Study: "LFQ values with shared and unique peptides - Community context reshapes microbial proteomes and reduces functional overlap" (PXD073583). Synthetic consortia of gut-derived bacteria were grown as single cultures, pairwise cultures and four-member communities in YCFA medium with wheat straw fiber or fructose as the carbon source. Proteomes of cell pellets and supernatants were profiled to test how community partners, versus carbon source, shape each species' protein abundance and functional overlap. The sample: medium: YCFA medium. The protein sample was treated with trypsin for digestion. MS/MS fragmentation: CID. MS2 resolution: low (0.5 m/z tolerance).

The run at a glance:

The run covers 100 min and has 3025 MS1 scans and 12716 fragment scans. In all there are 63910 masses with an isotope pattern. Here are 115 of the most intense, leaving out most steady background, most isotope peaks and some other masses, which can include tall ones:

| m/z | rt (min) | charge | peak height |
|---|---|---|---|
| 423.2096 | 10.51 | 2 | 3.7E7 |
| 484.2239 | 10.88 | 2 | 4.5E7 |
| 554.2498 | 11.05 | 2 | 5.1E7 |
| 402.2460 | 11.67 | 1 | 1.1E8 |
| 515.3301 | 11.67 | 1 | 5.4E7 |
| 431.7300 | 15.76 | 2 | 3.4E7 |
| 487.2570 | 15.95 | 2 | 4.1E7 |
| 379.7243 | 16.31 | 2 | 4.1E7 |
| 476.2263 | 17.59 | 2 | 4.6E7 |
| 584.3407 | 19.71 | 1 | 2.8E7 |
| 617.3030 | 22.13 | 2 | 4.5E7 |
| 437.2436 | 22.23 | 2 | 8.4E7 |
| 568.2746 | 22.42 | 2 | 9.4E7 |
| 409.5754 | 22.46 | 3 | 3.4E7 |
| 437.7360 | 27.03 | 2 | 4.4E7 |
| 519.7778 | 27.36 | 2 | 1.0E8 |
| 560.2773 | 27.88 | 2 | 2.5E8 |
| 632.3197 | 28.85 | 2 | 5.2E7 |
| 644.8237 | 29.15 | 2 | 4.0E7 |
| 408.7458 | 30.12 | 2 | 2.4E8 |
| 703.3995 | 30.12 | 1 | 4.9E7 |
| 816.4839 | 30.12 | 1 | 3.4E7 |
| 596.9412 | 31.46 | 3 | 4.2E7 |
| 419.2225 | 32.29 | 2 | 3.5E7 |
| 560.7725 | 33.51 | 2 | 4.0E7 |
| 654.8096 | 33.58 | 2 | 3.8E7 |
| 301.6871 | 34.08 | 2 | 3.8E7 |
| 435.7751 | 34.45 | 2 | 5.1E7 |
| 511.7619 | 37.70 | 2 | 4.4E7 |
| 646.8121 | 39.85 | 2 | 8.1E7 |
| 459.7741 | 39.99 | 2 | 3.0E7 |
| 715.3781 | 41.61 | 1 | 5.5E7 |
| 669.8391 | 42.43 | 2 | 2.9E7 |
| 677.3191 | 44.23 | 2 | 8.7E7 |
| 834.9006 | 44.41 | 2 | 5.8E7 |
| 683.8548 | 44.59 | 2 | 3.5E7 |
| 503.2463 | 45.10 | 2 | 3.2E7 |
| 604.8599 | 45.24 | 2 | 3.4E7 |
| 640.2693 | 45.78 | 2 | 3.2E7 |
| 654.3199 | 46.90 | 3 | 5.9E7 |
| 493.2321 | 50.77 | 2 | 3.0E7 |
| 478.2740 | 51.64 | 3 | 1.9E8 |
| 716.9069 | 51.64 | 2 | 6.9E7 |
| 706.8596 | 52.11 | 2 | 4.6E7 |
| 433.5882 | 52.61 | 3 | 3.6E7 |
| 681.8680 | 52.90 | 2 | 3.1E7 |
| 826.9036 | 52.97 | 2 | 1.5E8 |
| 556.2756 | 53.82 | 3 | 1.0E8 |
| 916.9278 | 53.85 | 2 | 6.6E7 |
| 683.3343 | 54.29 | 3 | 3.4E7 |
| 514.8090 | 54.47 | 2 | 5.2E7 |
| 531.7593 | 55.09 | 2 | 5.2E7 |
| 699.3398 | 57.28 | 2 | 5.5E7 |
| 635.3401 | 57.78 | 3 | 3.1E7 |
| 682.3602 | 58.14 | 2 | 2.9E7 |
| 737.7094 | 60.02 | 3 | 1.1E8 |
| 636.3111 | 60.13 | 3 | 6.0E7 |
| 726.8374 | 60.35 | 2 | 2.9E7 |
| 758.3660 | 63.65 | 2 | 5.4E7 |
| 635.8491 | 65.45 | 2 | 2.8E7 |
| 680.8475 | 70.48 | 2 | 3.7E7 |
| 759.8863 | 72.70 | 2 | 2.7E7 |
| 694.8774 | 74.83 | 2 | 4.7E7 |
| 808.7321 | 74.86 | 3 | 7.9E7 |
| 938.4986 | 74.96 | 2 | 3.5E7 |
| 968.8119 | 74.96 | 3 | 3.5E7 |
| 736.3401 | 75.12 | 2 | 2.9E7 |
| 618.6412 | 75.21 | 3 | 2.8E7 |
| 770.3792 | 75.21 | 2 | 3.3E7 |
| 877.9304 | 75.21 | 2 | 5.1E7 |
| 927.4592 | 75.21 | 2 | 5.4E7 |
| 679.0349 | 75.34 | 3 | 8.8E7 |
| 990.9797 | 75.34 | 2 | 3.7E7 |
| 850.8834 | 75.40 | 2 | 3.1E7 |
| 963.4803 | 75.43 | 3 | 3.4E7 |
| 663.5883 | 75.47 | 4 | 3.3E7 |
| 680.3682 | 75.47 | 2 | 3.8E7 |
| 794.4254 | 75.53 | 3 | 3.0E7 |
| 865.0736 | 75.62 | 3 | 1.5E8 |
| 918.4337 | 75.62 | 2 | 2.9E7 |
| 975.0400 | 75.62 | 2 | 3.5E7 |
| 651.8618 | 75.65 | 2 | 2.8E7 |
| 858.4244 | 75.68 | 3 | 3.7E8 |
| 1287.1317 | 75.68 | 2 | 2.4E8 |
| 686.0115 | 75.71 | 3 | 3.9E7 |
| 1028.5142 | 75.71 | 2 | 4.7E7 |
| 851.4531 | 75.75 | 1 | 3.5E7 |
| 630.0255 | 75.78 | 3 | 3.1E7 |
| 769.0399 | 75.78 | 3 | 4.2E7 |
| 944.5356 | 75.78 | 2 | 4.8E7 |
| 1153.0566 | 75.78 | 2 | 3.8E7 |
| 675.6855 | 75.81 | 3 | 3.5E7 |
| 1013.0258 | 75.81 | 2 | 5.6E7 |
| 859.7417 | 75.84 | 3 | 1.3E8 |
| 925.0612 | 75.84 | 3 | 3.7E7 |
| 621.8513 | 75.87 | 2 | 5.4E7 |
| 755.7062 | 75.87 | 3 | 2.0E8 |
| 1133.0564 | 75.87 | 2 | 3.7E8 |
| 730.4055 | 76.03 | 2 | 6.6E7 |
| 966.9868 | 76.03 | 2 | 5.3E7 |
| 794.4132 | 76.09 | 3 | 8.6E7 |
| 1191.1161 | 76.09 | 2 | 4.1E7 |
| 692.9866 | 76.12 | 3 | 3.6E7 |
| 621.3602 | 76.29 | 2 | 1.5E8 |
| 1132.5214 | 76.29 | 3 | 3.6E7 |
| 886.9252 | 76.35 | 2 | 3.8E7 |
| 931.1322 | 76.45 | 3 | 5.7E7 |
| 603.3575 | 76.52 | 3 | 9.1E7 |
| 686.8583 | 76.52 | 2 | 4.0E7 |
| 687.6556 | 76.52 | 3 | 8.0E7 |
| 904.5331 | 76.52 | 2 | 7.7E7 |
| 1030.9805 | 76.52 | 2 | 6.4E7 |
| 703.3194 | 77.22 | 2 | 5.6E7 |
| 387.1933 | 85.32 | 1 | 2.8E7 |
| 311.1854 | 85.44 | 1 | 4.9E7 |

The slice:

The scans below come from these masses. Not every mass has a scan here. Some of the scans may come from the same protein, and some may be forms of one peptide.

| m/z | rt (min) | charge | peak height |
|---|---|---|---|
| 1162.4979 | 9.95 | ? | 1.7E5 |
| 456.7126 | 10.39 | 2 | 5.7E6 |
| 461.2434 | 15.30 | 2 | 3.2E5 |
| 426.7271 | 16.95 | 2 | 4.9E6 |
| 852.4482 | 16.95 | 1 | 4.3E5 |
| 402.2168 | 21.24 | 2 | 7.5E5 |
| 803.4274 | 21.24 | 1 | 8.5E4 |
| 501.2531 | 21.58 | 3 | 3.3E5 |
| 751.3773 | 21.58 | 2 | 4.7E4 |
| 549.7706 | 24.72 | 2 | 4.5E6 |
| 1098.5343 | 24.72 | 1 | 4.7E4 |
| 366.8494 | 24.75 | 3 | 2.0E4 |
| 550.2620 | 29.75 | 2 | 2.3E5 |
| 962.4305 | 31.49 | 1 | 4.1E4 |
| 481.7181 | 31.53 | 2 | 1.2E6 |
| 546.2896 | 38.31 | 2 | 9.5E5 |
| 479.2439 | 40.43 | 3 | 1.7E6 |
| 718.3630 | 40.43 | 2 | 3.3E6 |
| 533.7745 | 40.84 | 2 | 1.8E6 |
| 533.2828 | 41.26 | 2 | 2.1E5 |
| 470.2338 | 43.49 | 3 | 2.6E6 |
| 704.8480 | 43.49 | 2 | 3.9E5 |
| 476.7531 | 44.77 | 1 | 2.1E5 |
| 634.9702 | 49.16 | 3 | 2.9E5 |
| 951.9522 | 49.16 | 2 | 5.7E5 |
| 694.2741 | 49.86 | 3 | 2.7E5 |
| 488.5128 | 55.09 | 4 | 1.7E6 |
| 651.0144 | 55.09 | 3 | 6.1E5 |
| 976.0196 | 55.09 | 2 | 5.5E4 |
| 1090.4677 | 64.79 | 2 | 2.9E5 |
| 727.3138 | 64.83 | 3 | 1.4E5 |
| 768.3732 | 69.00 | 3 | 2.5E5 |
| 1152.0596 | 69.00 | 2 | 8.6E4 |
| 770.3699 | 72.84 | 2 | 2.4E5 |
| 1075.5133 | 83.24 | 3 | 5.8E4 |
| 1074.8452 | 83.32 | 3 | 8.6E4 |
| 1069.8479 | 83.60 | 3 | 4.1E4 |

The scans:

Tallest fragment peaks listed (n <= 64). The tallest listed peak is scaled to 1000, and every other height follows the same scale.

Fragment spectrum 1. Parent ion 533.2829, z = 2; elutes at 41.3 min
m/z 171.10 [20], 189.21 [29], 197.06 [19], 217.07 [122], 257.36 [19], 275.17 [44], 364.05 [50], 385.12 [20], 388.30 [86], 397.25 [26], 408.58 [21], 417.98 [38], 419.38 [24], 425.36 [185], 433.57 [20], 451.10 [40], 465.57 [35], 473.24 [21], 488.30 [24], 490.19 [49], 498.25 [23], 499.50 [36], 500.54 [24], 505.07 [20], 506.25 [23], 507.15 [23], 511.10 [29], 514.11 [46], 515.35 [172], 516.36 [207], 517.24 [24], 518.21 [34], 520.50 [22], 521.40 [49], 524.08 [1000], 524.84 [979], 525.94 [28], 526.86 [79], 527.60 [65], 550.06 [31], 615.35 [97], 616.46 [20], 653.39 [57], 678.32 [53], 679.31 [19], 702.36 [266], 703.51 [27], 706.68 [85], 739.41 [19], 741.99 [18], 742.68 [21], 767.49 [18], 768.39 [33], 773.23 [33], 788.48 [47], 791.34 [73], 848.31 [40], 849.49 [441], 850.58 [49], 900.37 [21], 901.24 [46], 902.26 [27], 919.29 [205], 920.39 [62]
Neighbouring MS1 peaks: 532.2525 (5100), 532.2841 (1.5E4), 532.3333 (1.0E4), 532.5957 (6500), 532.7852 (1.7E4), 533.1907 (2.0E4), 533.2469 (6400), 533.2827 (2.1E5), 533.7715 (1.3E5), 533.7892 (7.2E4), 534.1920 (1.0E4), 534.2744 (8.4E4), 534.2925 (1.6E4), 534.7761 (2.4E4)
Peak assignments:
275.17  y2 +QK
388.30  y3 +I
516.36  y4 +Q
615.35  y5 +V
702.36  y6 +S
849.49  y7 +F
425.36  y7(2+)
217.07  b2 +TD
364.05  b3 +F
451.10  b4 +S
678.32  b6 +VQ
791.34  b7 +I
919.29  b8 +Q
498.25  y4-18
524.08  parent-18(2+)
517.24  y4+i
616.46  y5+i
679.31  b6+i
703.51  y6+i
850.58  y7+i
920.39  b8+i
Best hit: TDFSVQIQK
How sure: 99%
Protein: Branched-chain amino acid transport system substrate-binding protein (SAMN02745229_01999, A0A1M5Z7I3, Butyrivibrio fibrisolvens)

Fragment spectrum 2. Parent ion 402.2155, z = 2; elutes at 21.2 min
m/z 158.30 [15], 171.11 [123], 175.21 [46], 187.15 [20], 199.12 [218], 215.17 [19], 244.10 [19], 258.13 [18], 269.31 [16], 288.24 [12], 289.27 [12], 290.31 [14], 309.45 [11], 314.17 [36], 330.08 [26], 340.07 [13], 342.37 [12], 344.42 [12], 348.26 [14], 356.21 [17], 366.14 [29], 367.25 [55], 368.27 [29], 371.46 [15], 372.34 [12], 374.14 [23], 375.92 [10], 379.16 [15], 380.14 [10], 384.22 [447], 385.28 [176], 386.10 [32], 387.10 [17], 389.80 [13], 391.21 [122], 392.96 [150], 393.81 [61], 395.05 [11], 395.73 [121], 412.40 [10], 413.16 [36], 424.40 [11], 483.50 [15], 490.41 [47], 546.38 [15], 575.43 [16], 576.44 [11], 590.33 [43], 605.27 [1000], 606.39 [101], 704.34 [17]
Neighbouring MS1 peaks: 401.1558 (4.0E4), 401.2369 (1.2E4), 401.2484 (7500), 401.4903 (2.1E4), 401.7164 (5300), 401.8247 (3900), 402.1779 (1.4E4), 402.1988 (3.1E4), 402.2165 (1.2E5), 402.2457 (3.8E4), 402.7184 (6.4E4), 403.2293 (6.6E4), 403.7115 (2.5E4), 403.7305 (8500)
Peak assignments:
175.21  y1 +R
391.21  y3 +TD
490.41  y4 +V
605.27  y5 +D
199.12  b2 +VV
314.17  b3 +D
413.16  b4 +V
374.14  y3-17
171.11  a2
392.96  parent-18(2+)
606.39  y5+i
Best hit: VVDVTDR
How sure: 99%
Protein: Trigger factor (tig, A0A1M6FL79, Butyrivibrio fibrisolvens)

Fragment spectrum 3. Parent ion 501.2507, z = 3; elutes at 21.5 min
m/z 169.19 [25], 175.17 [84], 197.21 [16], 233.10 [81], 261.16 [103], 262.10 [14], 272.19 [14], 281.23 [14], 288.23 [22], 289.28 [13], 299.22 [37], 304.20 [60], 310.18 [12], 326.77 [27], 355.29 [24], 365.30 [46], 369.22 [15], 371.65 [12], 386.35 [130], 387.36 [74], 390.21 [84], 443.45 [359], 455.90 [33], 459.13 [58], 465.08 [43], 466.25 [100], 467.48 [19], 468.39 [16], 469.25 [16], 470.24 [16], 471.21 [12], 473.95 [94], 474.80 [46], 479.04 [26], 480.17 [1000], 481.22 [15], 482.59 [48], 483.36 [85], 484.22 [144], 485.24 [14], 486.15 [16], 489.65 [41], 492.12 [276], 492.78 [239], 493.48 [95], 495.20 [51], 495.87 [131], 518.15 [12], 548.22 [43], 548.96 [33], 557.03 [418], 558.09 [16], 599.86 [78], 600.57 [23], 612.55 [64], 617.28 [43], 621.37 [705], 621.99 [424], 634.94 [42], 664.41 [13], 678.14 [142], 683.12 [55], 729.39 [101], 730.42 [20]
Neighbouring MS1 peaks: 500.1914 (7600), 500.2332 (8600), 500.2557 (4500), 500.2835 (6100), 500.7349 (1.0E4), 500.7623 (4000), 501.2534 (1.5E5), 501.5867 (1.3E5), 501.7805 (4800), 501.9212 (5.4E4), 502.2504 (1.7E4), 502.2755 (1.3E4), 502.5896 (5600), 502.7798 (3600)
Peak assignments:
175.17  y1 +R
304.20  y2 +E
729.39  y6
365.30  y6(2+)
443.45  y7(2+) +R
492.78  y8(2+) +V
557.03  y9(2+) +Q
621.37  y10(2+) +E
678.14  y11(2+) +L
261.16  b2 +M[Oxidation]L
390.21  b3 +E
617.28  b5 +QV
599.86  b10(2+)
233.10  a2
730.42  y6+i
Best hit: M[Oxidation]LEQVRPQAEER
How sure: 99%
Protein: Trigger factor (tig, A0A1M6FL79, Butyrivibrio fibrisolvens)

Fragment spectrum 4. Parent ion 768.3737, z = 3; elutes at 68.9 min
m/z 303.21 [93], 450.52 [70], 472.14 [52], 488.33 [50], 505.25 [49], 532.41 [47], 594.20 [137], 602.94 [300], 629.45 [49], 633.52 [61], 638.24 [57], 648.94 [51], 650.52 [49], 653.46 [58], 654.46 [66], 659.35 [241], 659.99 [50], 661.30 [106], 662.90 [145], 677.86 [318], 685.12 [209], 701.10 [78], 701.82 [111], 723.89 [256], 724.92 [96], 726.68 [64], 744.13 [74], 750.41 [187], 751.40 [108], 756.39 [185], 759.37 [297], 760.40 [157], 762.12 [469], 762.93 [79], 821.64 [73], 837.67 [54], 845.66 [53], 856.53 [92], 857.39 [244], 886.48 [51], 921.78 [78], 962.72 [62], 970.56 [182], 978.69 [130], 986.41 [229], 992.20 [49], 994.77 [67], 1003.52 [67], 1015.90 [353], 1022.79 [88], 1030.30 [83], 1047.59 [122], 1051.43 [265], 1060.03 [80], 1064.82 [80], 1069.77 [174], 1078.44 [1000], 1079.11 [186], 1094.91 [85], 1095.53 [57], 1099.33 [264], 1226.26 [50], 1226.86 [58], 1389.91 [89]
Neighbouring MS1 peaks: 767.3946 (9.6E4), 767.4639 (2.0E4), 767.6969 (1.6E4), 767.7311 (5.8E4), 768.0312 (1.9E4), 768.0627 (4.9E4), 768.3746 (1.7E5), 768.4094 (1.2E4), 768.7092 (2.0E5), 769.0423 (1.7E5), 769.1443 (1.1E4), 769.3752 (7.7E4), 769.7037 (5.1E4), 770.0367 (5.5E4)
Peak assignments:
303.21  y2 +QR
661.30  y5 +ETQ
760.40  y6 +V
602.94  y10(2+)
659.35  y11(2+) +L
723.89  y12(2+) +E
1003.52  y17(2+)
1060.03  y18(2+) +I
857.39  b8
986.41  b9 +E
886.48  b16(2+)
654.46  b12-18(2+)
594.20  y10-17(2+) or y10-18(2+)
1051.43  y18-17(2+) or y18-18(2+)
762.12  parent-18(3+)
Best hit: ALIDDSEIELPEAM[Oxidation]VETQQR
How sure: 99%
Protein: Trigger factor (tig, A0A1M6FL79, Butyrivibrio fibrisolvens)

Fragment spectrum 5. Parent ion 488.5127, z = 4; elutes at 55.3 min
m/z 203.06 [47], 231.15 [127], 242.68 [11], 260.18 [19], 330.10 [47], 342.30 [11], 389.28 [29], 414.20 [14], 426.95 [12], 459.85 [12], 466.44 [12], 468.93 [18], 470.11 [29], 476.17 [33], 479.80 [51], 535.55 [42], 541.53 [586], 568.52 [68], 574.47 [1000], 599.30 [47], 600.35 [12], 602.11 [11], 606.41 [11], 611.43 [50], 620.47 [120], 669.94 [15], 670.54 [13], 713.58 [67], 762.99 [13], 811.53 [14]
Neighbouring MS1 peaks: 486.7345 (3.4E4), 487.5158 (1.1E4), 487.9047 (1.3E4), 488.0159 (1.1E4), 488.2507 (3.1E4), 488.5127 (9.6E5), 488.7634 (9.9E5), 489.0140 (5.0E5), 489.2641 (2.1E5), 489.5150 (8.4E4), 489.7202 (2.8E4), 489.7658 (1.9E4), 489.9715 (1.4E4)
Peak assignments:
599.30  y5
713.58  y12(2+)
476.17  y12(3+)
541.53  y14(3+) +PV
574.47  y15(3+) +V
231.15  b2 +TE
330.10  b3 +V
203.06  a2
620.47  y10(2+) or b11(2+)
600.35  y5+i
Best hit: TEVPVSVYHNLIDTVHK
How sure: 99%
Protein: Oligopeptidase F (SAMN02745229_00304, A0A1M5QH76, Butyrivibrio fibrisolvens)

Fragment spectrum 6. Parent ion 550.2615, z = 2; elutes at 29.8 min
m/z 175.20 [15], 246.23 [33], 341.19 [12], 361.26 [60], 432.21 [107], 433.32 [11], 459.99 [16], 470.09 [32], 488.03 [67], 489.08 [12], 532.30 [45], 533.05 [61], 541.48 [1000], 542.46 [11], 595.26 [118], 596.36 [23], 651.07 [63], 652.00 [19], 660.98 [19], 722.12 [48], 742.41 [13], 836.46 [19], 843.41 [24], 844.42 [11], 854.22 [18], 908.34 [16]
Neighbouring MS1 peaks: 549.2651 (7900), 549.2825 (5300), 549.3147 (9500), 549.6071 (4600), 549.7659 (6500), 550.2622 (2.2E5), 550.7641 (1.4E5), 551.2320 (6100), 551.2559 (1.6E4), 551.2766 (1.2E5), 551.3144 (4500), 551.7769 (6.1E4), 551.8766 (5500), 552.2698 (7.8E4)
Peak assignments:
175.20  y1 +R
246.23  y2 +A
361.26  y3 +N[Deamidated]
432.21  y4 +A
595.26  y5 +Y
843.41  y7 +TF
341.19  b3-17
541.48  parent-18(2+)
433.32  y4+i
596.36  y5+i
844.42  y7+i
Best hit: QQTFYAN[Deamidated]AR
How sure: 99%
Protein: Oligopeptidase F (SAMN02745229_00304, A0A1M5QH76, Butyrivibrio fibrisolvens)

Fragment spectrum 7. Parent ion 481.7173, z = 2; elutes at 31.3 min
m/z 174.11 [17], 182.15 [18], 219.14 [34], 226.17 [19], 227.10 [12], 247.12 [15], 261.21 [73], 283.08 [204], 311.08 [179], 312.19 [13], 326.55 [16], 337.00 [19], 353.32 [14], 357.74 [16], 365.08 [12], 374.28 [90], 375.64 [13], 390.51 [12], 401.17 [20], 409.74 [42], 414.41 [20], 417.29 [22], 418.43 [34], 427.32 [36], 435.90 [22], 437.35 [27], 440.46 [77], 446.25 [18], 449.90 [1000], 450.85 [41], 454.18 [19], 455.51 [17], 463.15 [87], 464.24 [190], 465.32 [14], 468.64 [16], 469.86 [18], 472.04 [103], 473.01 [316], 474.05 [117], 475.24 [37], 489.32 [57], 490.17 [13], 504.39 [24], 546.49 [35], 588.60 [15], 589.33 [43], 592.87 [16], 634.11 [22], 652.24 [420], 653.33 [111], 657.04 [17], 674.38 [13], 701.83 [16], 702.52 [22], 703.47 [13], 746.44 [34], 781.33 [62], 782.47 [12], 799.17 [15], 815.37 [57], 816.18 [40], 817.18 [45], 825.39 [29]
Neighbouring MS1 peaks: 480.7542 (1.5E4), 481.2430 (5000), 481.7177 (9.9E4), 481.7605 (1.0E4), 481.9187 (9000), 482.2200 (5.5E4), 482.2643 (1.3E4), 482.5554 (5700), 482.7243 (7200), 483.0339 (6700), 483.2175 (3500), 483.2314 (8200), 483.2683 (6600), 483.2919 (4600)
Peak assignments:
261.21  y2 +NK
374.28  y3 +L
489.32  y4 +D
652.24  y5 +Y
815.37  y6 +Y
311.08  b2 +M[Oxidation]Y
589.33  b4 +YD
283.08  a2
473.01  parent-18(2+)
490.17  y4+i
653.33  y5+i
Best hit: M[Oxidation]YYDLNK
How sure: 99%
Protein: Oligopeptidase F (SAMN02745229_00304, A0A1M5QH76, Butyrivibrio fibrisolvens)

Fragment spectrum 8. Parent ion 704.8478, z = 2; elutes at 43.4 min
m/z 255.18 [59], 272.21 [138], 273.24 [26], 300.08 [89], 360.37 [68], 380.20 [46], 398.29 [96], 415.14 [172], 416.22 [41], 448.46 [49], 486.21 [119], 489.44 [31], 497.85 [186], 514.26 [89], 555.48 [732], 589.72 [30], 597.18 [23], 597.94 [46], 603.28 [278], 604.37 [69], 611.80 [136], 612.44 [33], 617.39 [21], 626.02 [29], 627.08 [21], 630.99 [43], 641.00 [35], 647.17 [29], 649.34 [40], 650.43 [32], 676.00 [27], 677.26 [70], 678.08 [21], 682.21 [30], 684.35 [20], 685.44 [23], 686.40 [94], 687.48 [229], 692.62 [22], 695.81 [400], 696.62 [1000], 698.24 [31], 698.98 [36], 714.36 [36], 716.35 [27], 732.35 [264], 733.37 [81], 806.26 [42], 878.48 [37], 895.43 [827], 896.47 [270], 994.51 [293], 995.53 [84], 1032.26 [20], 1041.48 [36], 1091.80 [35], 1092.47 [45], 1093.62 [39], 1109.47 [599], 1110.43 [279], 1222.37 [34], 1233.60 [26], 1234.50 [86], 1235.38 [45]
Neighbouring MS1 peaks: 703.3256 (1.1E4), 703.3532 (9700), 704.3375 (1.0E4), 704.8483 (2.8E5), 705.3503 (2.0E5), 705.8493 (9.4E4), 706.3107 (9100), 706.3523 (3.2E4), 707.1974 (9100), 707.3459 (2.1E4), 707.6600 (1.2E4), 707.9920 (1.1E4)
Peak assignments:
603.28  y5
732.35  y6 +E
895.43  y7 +Y
994.51  y8 +V
497.85  y8(2+)
1109.47  y9 +D
555.48  y9(2+)
611.80  y10(2+) +L
300.08  b2 +WL
415.14  b3 +D
514.26  b4 +V
677.26  b5 +Y
806.26  b6 +E
1234.50  b10
714.36  y6-18
1092.47  y9-17
272.21  a2
486.21  a4
649.34  a5
695.81  parent-18(2+)
696.62  parent-17(2+)
416.22  b3+i
604.37  y5+i
678.08  b5+i
733.37  y6+i
896.47  y7+i
995.53  y8+i
1093.62  y9-17+i
1110.43  y9+i
1235.38  b10+i
Best hit: WLDVYENEGKR
How sure: 98%
Protein: Oligopeptidase F (SAMN02745229_00304, A0A1M5QH76, Butyrivibrio fibrisolvens)

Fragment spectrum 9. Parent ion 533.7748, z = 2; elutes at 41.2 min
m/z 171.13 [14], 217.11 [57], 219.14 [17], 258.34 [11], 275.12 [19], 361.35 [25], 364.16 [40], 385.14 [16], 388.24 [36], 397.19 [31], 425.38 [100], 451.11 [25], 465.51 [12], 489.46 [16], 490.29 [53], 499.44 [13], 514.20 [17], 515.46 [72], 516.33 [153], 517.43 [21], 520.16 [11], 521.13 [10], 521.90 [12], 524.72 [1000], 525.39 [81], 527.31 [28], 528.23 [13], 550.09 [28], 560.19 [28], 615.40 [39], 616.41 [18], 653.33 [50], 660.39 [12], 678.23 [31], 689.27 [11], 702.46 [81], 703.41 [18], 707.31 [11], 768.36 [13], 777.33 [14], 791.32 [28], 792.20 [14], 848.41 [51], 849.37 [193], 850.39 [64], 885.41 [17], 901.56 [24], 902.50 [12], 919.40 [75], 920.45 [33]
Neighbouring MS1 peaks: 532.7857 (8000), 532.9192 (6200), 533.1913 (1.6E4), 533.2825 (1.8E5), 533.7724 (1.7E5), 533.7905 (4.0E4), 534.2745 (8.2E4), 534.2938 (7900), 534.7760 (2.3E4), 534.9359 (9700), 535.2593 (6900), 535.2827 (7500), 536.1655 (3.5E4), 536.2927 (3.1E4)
Peak assignments:
388.24  y3 +IQK
516.33  y4 +Q
615.40  y5 +V
702.46  y6 +S
849.37  y7 +F
425.38  y7(2+)
217.11  b2 +TD
364.16  b3 +F
451.11  b4 +S
550.09  b5 +V
678.23  b6 +Q
791.32  b7 +I
919.40  b8 +Q
901.56  b8-18
524.72  parent-18(2+)
517.43  y4+i
616.41  y5+i
703.41  y6+i
792.20  b7+i
850.39  y7+i
920.45  b8+i
Best hit: TDFSVQIQK selected as M+1
How sure: 75%
Could also be: TDFSVQ[Deamidated]IQK (prob. 5%); none of these (prob. 20%)
The extra dalton could be deamidation or an isotope peak.
Protein: Branched-chain amino acid transport system substrate-binding protein (SAMN02745229_01999, A0A1M5Z7I3, Butyrivibrio fibrisolvens)

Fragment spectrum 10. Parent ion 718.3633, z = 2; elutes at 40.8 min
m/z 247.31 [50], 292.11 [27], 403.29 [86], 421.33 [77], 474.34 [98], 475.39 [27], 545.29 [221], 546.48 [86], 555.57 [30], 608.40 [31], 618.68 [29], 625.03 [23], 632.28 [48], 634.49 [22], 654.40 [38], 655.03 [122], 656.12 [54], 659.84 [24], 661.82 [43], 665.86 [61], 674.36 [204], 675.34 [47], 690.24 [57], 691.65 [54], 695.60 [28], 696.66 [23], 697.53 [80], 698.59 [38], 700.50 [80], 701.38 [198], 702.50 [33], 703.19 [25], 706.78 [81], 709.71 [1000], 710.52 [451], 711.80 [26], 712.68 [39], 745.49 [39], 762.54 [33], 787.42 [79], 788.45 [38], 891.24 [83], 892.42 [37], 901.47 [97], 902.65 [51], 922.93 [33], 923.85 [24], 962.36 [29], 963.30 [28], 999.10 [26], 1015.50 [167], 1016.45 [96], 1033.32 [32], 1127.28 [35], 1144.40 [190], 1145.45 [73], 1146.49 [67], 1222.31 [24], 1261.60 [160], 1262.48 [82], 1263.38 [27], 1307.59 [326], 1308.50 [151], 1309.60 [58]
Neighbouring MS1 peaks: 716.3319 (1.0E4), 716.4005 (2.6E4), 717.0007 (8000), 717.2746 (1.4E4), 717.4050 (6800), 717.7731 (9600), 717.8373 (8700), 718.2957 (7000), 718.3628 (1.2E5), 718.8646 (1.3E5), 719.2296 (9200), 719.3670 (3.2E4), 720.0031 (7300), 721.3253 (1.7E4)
Peak assignments:
403.29  y3 +LDR
474.34  y4 +A
545.29  y5 +A
674.36  y6 +E
787.42  y7 +L
901.47  y8 +N
1015.50  y9 +N
1144.40  y10 +E
1307.59  y11 +Y
654.40  y11(2+)
292.11  b2 +KY
421.33  b3 +E
962.36  b8
1261.60  b11 +ALD
632.28  b5-17
745.49  b6-17
709.71  parent-18(2+)
475.39  y4+i
546.48  y5+i
675.34  y6+i
788.45  y7+i
902.65  y8+i
1145.45  y10+i
1262.48  b11+i
1308.50  y11+i
Best hit: KYENNLEAALDR
How sure: 99%
Protein: Oligopeptidase F (SAMN02745229_00304, A0A1M5QH76, Butyrivibrio fibrisolvens)

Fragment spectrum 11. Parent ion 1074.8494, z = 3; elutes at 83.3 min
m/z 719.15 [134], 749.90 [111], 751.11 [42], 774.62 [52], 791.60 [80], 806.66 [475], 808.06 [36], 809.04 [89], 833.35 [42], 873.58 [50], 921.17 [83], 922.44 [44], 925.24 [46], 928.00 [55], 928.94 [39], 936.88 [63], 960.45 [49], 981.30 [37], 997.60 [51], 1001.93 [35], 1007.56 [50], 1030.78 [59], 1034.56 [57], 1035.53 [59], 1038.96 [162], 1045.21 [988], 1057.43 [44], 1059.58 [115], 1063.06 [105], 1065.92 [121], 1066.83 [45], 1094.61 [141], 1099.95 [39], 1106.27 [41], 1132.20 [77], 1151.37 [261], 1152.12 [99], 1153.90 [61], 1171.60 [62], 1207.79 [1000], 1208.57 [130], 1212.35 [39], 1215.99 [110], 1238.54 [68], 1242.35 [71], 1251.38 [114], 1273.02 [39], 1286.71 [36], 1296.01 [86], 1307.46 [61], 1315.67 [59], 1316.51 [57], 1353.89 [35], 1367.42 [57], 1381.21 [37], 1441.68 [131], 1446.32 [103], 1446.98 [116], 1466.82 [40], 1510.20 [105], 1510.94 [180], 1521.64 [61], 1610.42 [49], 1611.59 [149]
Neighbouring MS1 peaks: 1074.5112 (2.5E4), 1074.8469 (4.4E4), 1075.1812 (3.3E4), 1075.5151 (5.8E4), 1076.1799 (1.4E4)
Peak assignments:
808.06  y7
921.17  y8 +I
1034.56  y9 +L
1367.42  y12 +FDA
749.90  b15(2+)
1611.59  b16 +L
806.66  b16(2+)
928.00  b18(2+) +DQ
1094.61  b21(2+) +FDA
1207.79  b23(2+) +LI
1251.38  b24(2+) +S
1315.67  b25(2+) +E
1381.21  b26(2+) +M
1510.20  b28(2+) +EE
1151.37  b12-18 or b22(2+)
Best hit: IAGVDM[Oxidation]STPAPIEEALDQFDALISEMEELA selected as M+1
How sure: 60%
Could also be: none of these (prob. 40%)
Protein: Oligopeptidase F (SAMN02745229_00304, A0A1M5QH76, Butyrivibrio fibrisolvens), if the peptide is right

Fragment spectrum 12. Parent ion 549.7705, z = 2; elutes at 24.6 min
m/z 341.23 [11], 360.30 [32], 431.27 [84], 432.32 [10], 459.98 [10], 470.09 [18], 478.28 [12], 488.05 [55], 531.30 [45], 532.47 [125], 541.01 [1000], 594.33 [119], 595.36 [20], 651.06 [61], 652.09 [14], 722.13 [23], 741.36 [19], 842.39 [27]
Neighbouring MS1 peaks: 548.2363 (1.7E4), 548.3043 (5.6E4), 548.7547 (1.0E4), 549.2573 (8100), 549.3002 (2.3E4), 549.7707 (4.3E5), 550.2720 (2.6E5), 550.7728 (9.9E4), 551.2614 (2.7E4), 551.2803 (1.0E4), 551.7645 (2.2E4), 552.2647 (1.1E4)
Peak assignments:
360.30  y3 +NAR
431.27  y4 +A
594.33  y5 +Y
842.39  y7 +TF
541.01  parent-18(2+)
432.32  y4+i
595.36  y5+i
Best hit: QQTFYANAR
How sure: 99%
Protein: Oligopeptidase F (SAMN02745229_00304, A0A1M5QH76, Butyrivibrio fibrisolvens)

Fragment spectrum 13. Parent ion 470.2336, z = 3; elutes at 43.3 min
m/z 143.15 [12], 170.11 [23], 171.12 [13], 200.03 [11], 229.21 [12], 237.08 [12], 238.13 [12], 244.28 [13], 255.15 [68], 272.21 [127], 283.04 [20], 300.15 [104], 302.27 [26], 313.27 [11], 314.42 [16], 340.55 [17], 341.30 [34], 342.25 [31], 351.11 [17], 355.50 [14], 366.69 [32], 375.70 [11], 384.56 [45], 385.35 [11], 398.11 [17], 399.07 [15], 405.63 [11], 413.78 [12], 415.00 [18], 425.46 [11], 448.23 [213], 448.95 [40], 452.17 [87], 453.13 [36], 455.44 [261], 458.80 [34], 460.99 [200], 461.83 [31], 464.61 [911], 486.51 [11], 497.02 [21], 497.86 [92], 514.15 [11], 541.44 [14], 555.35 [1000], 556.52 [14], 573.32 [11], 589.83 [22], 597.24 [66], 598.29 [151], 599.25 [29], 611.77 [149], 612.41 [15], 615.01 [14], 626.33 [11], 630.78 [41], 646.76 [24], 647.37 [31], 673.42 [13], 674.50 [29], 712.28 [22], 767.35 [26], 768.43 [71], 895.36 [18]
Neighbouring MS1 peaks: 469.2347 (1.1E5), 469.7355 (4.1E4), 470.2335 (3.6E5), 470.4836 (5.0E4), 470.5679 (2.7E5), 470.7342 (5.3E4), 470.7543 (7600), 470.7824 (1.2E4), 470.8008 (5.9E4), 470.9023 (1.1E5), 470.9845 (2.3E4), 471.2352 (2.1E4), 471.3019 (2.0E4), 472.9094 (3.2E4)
The same neutral mass as scan 8, in a different charge state and at about the same time. The peaks in common include that scan's b2, y8(2+), y9(2+) and y10(2+).
Peak assignments:
302.27  y5(2+)
366.69  y6(2+) +E
448.23  y7(2+) +Y
497.86  y8(2+) +V
555.35  y9(2+) +D
611.77  y10(2+) +L
300.15  b2 +WL
460.99  b7(2+)
272.21  a2
452.17  b7-18(2+) or b7-17(2+)
464.61  parent-18(3+)
Best hit: WLDVYENEGKR
How sure: 98%
Protein: Oligopeptidase F (SAMN02745229_00304, A0A1M5QH76, Butyrivibrio fibrisolvens)

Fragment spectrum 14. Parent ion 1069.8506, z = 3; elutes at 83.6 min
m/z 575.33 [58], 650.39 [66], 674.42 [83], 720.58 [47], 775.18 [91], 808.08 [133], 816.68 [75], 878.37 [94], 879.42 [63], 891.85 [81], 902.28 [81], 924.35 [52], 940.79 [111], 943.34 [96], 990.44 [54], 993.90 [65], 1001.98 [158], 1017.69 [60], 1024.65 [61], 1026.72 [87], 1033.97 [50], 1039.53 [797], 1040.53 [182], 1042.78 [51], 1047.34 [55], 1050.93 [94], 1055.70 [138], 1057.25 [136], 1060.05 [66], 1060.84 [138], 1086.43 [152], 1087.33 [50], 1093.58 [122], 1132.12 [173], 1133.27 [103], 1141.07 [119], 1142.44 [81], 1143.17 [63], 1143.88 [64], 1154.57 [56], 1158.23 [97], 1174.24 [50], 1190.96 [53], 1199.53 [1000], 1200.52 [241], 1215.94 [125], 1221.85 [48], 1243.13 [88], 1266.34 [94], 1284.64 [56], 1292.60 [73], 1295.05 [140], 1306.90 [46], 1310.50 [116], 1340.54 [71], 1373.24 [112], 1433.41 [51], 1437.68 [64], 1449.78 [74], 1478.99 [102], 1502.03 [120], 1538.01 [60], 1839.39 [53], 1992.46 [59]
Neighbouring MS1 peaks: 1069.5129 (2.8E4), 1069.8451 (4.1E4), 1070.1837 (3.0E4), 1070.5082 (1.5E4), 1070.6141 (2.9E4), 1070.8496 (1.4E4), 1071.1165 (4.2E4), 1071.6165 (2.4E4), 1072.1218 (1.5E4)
Peak assignments:
808.08  y7
674.42  b7
775.18  b8 +T
943.34  b10 +PA
1050.93  b20(2+)
1086.43  b21(2+) +A
1143.17  b22(2+) +L
1199.53  b23(2+) +I
1243.13  b24(2+) +S
1373.24  b26(2+) +EM
1437.68  b27(2+) +E
1502.03  b28(2+) +E
1039.53  b29(3+) +L
Best hit: IAGVDMSTPAPIEEALDQFDALISEMEELA selected as M+2
How sure: 60%
Could also be: none of these (prob. 40%)
Protein: Oligopeptidase F (SAMN02745229_00304, A0A1M5QH76, Butyrivibrio fibrisolvens), if the peptide is right

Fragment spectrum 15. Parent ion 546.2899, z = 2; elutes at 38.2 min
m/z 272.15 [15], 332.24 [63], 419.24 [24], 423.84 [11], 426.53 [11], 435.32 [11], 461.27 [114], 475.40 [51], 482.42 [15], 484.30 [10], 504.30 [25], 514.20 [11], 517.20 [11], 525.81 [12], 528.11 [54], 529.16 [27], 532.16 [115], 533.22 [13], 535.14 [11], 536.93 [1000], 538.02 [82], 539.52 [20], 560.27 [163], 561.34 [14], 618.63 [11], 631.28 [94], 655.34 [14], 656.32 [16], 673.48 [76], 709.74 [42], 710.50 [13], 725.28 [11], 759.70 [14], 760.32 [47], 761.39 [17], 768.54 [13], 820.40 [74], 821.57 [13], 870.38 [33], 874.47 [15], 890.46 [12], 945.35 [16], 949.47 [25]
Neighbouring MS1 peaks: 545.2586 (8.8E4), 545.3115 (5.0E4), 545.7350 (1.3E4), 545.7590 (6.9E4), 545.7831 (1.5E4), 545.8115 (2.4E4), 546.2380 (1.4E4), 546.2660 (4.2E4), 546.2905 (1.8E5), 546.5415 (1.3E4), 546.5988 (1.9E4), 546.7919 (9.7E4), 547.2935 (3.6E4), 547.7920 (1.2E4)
Peak assignments:
332.24  y3 +NAK
461.27  y4 +E
560.27  y5 +V
673.48  y6 +I
820.40  y7 +F
949.47  y8 +E
475.40  y8(2+)
419.24  b4
532.16  b5 +I
631.28  b6 +V
760.32  b7 +E
504.30  a5
536.93  parent-18(2+)
533.22  b5+i
561.34  y5+i
761.39  b7+i
821.57  y7+i
Best hit: AAEFIVENAK
How sure: 99%
Protein: Trigger factor (tig, A0A1M6FL79, Butyrivibrio fibrisolvens)

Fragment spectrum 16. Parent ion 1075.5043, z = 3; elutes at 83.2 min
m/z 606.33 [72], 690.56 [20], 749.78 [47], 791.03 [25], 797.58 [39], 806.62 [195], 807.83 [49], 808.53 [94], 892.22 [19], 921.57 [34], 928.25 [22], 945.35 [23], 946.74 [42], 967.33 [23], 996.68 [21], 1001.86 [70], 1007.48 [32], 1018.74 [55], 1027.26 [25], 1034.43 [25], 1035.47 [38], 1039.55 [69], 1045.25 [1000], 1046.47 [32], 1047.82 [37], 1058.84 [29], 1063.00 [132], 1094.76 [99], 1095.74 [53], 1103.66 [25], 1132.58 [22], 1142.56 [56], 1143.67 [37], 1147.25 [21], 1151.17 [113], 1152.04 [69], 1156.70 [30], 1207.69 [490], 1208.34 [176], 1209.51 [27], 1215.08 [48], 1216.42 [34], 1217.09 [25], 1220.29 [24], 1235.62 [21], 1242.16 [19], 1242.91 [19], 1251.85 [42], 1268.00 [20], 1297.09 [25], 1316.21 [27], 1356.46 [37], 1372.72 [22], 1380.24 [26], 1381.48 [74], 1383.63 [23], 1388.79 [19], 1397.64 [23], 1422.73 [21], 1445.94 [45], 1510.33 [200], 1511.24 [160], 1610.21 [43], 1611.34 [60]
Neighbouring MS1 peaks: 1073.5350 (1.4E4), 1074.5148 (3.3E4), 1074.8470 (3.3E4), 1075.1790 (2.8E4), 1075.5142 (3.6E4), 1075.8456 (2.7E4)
Peak assignments:
1034.43  y9
1220.29  y11 +DA
791.03  b8
749.78  b15(2+)
806.62  b16(2+) +L
928.25  b18(2+) +DQ[Deamidated]
1001.86  b19(2+) +F
1094.76  b21(2+) +DA
1207.69  b23(2+) +LI
1381.48  b26(2+) +SEM
1445.94  b27(2+) +E
1510.33  b28(2+) +E
1151.17  b22(2+) or b12-18
Best hit: IAGVDM[Oxidation]STPAPIEEALDQ[Deamidated]FDALISEMEELA selected as M+2
How sure: 45%
Could also be: IAGVDM[Oxidation]STPAPIEEALDQFDALISEMEELA selected as M+3 (prob. 15%); none of these (prob. 40%)
The extra dalton could be deamidation or an isotope peak.
Protein: Oligopeptidase F (SAMN02745229_00304, A0A1M5QH76, Butyrivibrio fibrisolvens), if the peptide is right

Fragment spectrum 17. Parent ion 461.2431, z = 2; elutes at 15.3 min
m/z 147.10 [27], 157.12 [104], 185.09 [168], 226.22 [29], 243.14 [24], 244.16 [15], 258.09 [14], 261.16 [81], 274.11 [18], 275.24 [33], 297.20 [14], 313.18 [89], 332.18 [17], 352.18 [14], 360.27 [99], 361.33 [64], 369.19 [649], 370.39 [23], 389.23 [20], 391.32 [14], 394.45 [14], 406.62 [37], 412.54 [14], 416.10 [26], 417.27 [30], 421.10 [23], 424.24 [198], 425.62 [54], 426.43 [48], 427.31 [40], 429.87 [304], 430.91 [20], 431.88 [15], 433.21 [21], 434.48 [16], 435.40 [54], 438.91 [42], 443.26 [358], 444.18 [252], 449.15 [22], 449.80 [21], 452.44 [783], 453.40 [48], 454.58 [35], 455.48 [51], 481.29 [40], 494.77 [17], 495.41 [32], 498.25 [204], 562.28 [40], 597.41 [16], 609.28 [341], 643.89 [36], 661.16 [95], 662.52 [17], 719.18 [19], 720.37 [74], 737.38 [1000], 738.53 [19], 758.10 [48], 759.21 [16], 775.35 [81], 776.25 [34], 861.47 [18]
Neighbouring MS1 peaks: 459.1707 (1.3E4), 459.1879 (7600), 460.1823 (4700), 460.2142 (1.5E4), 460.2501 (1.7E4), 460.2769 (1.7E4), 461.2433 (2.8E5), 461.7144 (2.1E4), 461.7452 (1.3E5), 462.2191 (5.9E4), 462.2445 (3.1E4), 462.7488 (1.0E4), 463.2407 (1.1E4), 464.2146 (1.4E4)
Peak assignments:
147.10  y1 +K
261.16  y2 +N
424.24  y3 +Y
609.28  y5 +NA
737.38  y6 +Q
369.19  y6(2+)
185.09  b2 +AI
313.18  b3 +Q
498.25  b5 +NA
775.35  b7 +YN
243.14  y2-18
720.37  y6-17
481.29  b5-17
157.12  a2
452.44  parent-18(2+)
738.53  y6+i
776.25  b7+i
Best hit: AIQNAYNK
How sure: 99%
Protein: Trigger factor (tig, A0A1M6FL79, Butyrivibrio fibrisolvens)

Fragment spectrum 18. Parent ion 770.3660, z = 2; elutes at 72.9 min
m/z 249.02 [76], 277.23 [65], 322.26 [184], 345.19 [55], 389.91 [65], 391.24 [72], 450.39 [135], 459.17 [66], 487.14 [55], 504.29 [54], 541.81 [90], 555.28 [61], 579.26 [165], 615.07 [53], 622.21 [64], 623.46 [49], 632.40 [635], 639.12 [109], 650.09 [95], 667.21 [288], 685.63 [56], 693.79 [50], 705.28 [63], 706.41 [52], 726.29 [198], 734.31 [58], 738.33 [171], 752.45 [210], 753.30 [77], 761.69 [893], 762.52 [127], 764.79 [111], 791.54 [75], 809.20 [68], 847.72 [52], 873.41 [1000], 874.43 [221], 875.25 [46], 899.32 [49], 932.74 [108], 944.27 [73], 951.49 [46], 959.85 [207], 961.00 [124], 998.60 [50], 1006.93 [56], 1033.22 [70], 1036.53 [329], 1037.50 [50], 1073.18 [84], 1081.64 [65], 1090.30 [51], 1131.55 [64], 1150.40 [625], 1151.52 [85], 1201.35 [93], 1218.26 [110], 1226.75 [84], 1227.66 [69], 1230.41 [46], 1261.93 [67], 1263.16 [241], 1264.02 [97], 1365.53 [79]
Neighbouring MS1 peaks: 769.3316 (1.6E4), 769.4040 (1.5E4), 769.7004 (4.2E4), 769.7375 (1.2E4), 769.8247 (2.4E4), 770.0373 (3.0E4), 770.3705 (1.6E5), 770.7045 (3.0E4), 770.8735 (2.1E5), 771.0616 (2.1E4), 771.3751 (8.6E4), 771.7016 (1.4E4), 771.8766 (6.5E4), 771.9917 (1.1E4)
Peak assignments:
322.26  y2 +FR
450.39  y3 +Q
579.26  y4 +E
726.29  y5 +M[Oxidation]
873.41  y6 +F
1036.53  y7 +Y
1150.40  y8 +N
632.40  y9(2+) +L
277.23  b2 +YL
504.29  b4 +LN
667.21  b5 +Y
1090.30  b8 +FM[Oxidation]E
1365.53  b10 +QF
487.14  b4-17
944.27  b7-17
1201.35  b9-17
249.02  a2
761.69  parent-18(2+)
874.43  y6+i
1037.50  y7+i
1151.52  y8+i
Best hit: YLLNYFM[Oxidation]EQFR
How sure: 99%
Protein: Oligopeptidase F (SAMN02745229_00304, A0A1M5QH76, Butyrivibrio fibrisolvens)

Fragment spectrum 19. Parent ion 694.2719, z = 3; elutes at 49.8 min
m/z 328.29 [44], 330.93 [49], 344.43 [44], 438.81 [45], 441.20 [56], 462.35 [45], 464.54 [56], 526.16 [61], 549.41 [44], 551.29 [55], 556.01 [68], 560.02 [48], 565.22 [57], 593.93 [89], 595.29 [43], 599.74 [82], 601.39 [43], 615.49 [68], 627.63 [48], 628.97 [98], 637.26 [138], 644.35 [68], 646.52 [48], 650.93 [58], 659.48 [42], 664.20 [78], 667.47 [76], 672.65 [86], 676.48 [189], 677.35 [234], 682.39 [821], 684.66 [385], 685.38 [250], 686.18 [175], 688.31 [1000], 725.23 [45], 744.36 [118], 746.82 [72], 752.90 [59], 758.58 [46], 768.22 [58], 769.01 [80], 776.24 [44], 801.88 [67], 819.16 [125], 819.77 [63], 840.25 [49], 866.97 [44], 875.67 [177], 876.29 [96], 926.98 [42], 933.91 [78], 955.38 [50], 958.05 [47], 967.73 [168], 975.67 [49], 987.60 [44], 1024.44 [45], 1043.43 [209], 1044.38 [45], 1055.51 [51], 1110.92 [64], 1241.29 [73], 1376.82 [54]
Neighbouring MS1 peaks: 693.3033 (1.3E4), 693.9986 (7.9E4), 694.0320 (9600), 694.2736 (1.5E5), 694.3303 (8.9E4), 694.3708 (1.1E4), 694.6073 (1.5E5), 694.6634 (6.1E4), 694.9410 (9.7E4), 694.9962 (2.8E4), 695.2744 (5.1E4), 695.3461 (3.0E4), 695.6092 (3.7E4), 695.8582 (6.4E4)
Peak assignments: none
Best hit: unassigned

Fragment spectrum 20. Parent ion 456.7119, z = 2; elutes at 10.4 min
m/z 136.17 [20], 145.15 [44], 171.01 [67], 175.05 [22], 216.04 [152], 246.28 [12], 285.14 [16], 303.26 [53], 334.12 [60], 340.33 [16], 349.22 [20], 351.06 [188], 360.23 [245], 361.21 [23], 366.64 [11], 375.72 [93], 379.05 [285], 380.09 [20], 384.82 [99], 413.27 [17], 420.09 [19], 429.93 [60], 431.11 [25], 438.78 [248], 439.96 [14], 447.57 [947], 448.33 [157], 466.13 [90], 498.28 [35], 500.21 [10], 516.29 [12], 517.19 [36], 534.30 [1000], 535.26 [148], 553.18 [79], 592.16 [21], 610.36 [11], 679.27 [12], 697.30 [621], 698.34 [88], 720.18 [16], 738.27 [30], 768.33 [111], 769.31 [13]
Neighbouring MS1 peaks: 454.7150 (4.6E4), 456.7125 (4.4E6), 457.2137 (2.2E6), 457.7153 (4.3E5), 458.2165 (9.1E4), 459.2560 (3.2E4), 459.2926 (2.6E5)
Peak assignments:
175.05  y1 +R
303.26  y3 +GA
360.23  y4 +G
534.30  y6 +SS
697.30  y7 +Y
349.22  y7(2+)
768.33  y8 +A
384.82  y8(2+)
145.15  b2 +SG
216.04  b3 +A
379.05  b4 +Y
466.13  b5 +S
553.18  b6 +S
738.27  b9 +GGA
517.19  y6-17
375.72  y8-18(2+)
592.16  b7-18
351.06  a4
447.57  parent-18(2+)
136.17  imm. Y
380.09  b4+i
535.26  y6+i
698.34  y7+i
769.31  y8+i
Best hit: SGAYSSGGAR
How sure: 99%
Protein: Oligopeptidase F (SAMN02745229_00304, A0A1M5QH76, Butyrivibrio fibrisolvens)

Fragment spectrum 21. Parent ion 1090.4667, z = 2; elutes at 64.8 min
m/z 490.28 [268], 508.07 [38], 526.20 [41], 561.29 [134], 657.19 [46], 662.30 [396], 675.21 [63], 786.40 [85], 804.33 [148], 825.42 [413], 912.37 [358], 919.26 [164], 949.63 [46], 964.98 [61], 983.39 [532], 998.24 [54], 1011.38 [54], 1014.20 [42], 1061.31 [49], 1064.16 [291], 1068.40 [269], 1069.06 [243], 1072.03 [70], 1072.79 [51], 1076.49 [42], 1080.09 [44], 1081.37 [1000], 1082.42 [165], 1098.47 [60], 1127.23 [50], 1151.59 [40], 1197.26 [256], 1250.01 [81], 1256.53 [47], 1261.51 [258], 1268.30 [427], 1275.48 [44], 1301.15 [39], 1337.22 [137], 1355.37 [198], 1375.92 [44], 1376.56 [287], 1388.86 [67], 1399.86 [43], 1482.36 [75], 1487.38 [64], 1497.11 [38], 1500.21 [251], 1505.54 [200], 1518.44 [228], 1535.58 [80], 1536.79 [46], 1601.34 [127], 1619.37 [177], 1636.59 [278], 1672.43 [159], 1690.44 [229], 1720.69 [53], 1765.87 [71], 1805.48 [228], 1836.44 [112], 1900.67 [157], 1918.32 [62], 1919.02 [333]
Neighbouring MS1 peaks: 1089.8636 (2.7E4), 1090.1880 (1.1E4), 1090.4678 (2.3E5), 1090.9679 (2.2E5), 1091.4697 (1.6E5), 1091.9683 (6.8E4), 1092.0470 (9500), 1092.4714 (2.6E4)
Peak assignments:
490.28  y4
561.29  y5 +A
662.30  y6 +T
825.42  y7 +Y
912.37  y8 +S
983.39  y9 +A
1098.47  y10 +D
1261.51  y11 +Y
1376.56  y12 +D
1505.54  y13 +E
1636.59  y14 +M
1836.44  y16 +AE
675.21  b6
804.33  b7 +E
919.26  b8 +D
1197.26  b10 +YD
1268.30  b11 +A
1355.37  b12 +S
1518.44  b13 +Y
1690.44  b15 +TA
1805.48  b16 +D
526.20  b5-18
657.19  b6-18
786.40  b7-18
1064.16  b9-18
1672.43  b15-18
1900.67  b17-18
1081.37  parent-18(2+)
Best hit: TIEAEMEDYDASYTADIDK
How sure: 99%
Protein: Uncharacterized protein (SAMN02745229_01973, A0A1M5Z3F3, Butyrivibrio fibrisolvens)

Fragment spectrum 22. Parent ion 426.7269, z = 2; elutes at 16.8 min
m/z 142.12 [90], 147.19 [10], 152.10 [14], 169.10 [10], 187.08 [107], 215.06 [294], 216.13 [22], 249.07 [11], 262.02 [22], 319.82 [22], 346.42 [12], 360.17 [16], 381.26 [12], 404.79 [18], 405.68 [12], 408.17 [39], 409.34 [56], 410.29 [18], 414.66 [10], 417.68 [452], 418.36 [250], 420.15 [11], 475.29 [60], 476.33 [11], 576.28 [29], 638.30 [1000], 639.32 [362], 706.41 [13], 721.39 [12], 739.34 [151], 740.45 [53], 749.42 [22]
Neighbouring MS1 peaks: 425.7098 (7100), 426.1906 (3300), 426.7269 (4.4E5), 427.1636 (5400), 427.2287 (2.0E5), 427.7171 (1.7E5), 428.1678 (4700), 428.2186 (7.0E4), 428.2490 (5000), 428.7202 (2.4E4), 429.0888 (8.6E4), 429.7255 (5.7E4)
Peak assignments:
475.29  y4
638.30  y5 +Y
319.82  y5(2+)
739.34  y6 +T
215.06  b2 +IT
187.08  a2
417.68  parent-18(2+)
476.33  y4+i
639.32  y5+i
740.45  y6+i
Best hit: ITYEQAK
How sure: 99%
Protein: Oligopeptidase F (SAMN02745229_00304, A0A1M5QH76, Butyrivibrio fibrisolvens)

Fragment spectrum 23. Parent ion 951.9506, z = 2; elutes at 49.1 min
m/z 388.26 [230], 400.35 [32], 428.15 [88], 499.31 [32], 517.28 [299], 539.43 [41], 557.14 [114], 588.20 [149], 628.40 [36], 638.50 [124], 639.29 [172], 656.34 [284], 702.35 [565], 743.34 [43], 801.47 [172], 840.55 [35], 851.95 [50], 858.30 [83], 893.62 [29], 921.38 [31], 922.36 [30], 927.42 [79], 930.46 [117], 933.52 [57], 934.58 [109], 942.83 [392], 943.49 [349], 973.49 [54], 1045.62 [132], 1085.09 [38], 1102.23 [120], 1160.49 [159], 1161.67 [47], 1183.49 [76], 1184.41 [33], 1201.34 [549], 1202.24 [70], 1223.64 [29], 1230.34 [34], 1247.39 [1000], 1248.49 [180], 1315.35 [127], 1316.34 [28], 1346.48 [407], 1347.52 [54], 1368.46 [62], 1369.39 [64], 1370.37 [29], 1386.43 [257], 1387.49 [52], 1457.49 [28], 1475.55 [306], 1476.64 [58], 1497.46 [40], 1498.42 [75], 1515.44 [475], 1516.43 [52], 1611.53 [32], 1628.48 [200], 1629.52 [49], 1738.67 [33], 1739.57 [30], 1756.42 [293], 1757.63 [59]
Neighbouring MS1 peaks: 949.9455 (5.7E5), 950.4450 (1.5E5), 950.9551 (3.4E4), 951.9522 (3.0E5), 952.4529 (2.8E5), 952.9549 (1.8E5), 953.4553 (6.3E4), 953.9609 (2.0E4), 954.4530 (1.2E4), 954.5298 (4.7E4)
Peak assignments:
388.26  y3 +LQK
517.28  y4 +E
588.20  y5 +A
702.35  y6 +N
801.47  y7 +V
930.46  y8 +E
1045.62  y9 +D
1160.49  y10 +D
1247.39  y11 +S
1346.48  y12 +V
1475.55  y13 +E
851.95  y15(2+) +NI
428.15  b4
557.14  b5 +E
656.34  b6 +V
743.34  b7 +S
858.30  b8 +D
973.49  b9 +D
1102.23  b10 +E
1201.34  b11 +V
1315.35  b12 +N
1386.43  b13 +A
1515.44  b14 +E
1628.48  b15 +L
1756.42  b16 +Q
499.31  y4-18
1230.34  y11-17
1457.49  y13-18
639.29  b6-17
1183.49  b11-18
1368.46  b13-18
1369.39  b13-17
1497.46  b14-18
1498.42  b14-17
1611.53  b15-17
1738.67  b16-18
942.83  parent-18(2+)
1161.67  y10+i
1202.24  b11+i
1248.49  y11+i
1316.34  b12+i
1347.52  y12+i
1370.37  b13-17+i
1387.49  b13+i
1476.64  y13+i
1516.43  b14+i
1629.52  b15+i
Best hit: AENIEVSDDEVNAELQK
How sure: 99%
Protein: Trigger factor (tig, A0A1M6FL79, Butyrivibrio fibrisolvens)

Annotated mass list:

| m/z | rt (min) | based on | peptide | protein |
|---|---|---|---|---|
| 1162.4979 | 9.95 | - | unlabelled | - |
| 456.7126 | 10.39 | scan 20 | SGAYSSGGAR | Oligopeptidase F (A0A1M5QH76) |
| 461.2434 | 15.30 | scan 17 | AIQNAYNK | tig |
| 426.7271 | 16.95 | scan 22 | ITYEQAK | Oligopeptidase F (A0A1M5QH76) |
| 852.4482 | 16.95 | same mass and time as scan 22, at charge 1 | ITYEQAK | Oligopeptidase F (A0A1M5QH76) |
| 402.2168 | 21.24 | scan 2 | VVDVTDR | tig |
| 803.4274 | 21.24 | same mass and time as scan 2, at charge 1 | VVDVTDR | tig |
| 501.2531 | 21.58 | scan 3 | M[Oxidation]LEQVRPQAEER | tig |
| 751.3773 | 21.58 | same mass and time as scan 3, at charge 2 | M[Oxidation]LEQVRPQAEER | tig |
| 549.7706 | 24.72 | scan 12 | QQTFYANAR | Oligopeptidase F (A0A1M5QH76) |
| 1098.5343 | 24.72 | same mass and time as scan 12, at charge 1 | QQTFYANAR | Oligopeptidase F (A0A1M5QH76) |
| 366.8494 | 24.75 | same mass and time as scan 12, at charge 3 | QQTFYANAR | Oligopeptidase F (A0A1M5QH76) |
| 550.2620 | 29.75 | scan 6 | QQTFYAN[Deamidated]AR | Oligopeptidase F (A0A1M5QH76) |
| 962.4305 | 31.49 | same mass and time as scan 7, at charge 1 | M[Oxidation]YYDLNK | Oligopeptidase F (A0A1M5QH76) |
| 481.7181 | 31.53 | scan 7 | M[Oxidation]YYDLNK | Oligopeptidase F (A0A1M5QH76) |
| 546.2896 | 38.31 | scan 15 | AAEFIVENAK | tig |
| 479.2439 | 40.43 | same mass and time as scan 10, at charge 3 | KYENNLEAALDR | Oligopeptidase F (A0A1M5QH76) |
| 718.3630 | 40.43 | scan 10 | KYENNLEAALDR | Oligopeptidase F (A0A1M5QH76) |
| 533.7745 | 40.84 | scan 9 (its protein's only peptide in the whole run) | TDFSVQIQK selected as M+1 (uncertain) | Branched-chain amino acid transport system substrate-binding protein (A0A1M5Z7I3) (rests on one peptide) |
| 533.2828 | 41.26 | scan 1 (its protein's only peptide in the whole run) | TDFSVQIQK | Branched-chain amino acid transport system substrate-binding protein (A0A1M5Z7I3) (rests on one peptide) |
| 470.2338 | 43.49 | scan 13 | WLDVYENEGKR | Oligopeptidase F (A0A1M5QH76) |
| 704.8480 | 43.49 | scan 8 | WLDVYENEGKR | Oligopeptidase F (A0A1M5QH76) |
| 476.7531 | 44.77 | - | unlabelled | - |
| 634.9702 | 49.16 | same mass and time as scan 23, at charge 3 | AENIEVSDDEVNAELQK | tig |
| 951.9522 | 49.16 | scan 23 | AENIEVSDDEVNAELQK | tig |
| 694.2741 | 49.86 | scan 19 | unlabelled | - |
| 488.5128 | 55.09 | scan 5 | TEVPVSVYHNLIDTVHK | Oligopeptidase F (A0A1M5QH76) |
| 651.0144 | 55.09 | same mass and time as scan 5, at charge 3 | TEVPVSVYHNLIDTVHK | Oligopeptidase F (A0A1M5QH76) |
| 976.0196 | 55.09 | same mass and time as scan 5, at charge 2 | TEVPVSVYHNLIDTVHK | Oligopeptidase F (A0A1M5QH76) |
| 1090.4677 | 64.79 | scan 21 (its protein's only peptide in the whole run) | TIEAEMEDYDASYTADIDK | Uncharacterized protein (A0A1M5Z3F3) (rests on one peptide) |
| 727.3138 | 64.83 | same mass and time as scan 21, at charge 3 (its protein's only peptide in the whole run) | TIEAEMEDYDASYTADIDK | Uncharacterized protein (A0A1M5Z3F3) (rests on one peptide) |
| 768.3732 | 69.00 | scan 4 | ALIDDSEIELPEAM[Oxidation]VETQQR | tig |
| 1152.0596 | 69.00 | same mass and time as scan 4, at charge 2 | ALIDDSEIELPEAM[Oxidation]VETQQR | tig |
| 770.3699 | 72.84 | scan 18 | YLLNYFM[Oxidation]EQFR | Oligopeptidase F (A0A1M5QH76) |
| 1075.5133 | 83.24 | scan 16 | IAGVDM[Oxidation]STPAPIEEALDQ[Deamidated]FDALISEMEELA selected as M+2 (only a guess) | Oligopeptidase F (A0A1M5QH76), if the peptide is right |
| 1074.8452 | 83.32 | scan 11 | IAGVDM[Oxidation]STPAPIEEALDQFDALISEMEELA selected as M+1 (uncertain) | Oligopeptidase F (A0A1M5QH76), if the peptide is right |
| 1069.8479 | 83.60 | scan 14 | IAGVDMSTPAPIEEALDQFDALISEMEELA selected as M+2 (uncertain) | Oligopeptidase F (A0A1M5QH76), if the peptide is right |

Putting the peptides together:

- Scans 2, 3, 4, 15, 17 and 23: 6 peptides of Trigger factor (tig, A0A1M6FL79, Butyrivibrio fibrisolvens). These scans cover residues 27-34, 152-158, 294-313, 344-355, 368-384 and 417-426 of its 488 residues.
- Scans 5, 6, 7, 8, 10, 12, 13, 18, 20 and 22: 8 peptides of Oligopeptidase F (SAMN02745229_00304, A0A1M5QH76, Butyrivibrio fibrisolvens). These scans cover residues 243-280, 318-324, 350-370, 445-455 and 489-495 of its 599 residues. Scans 11, 14 and 16 may belong here too.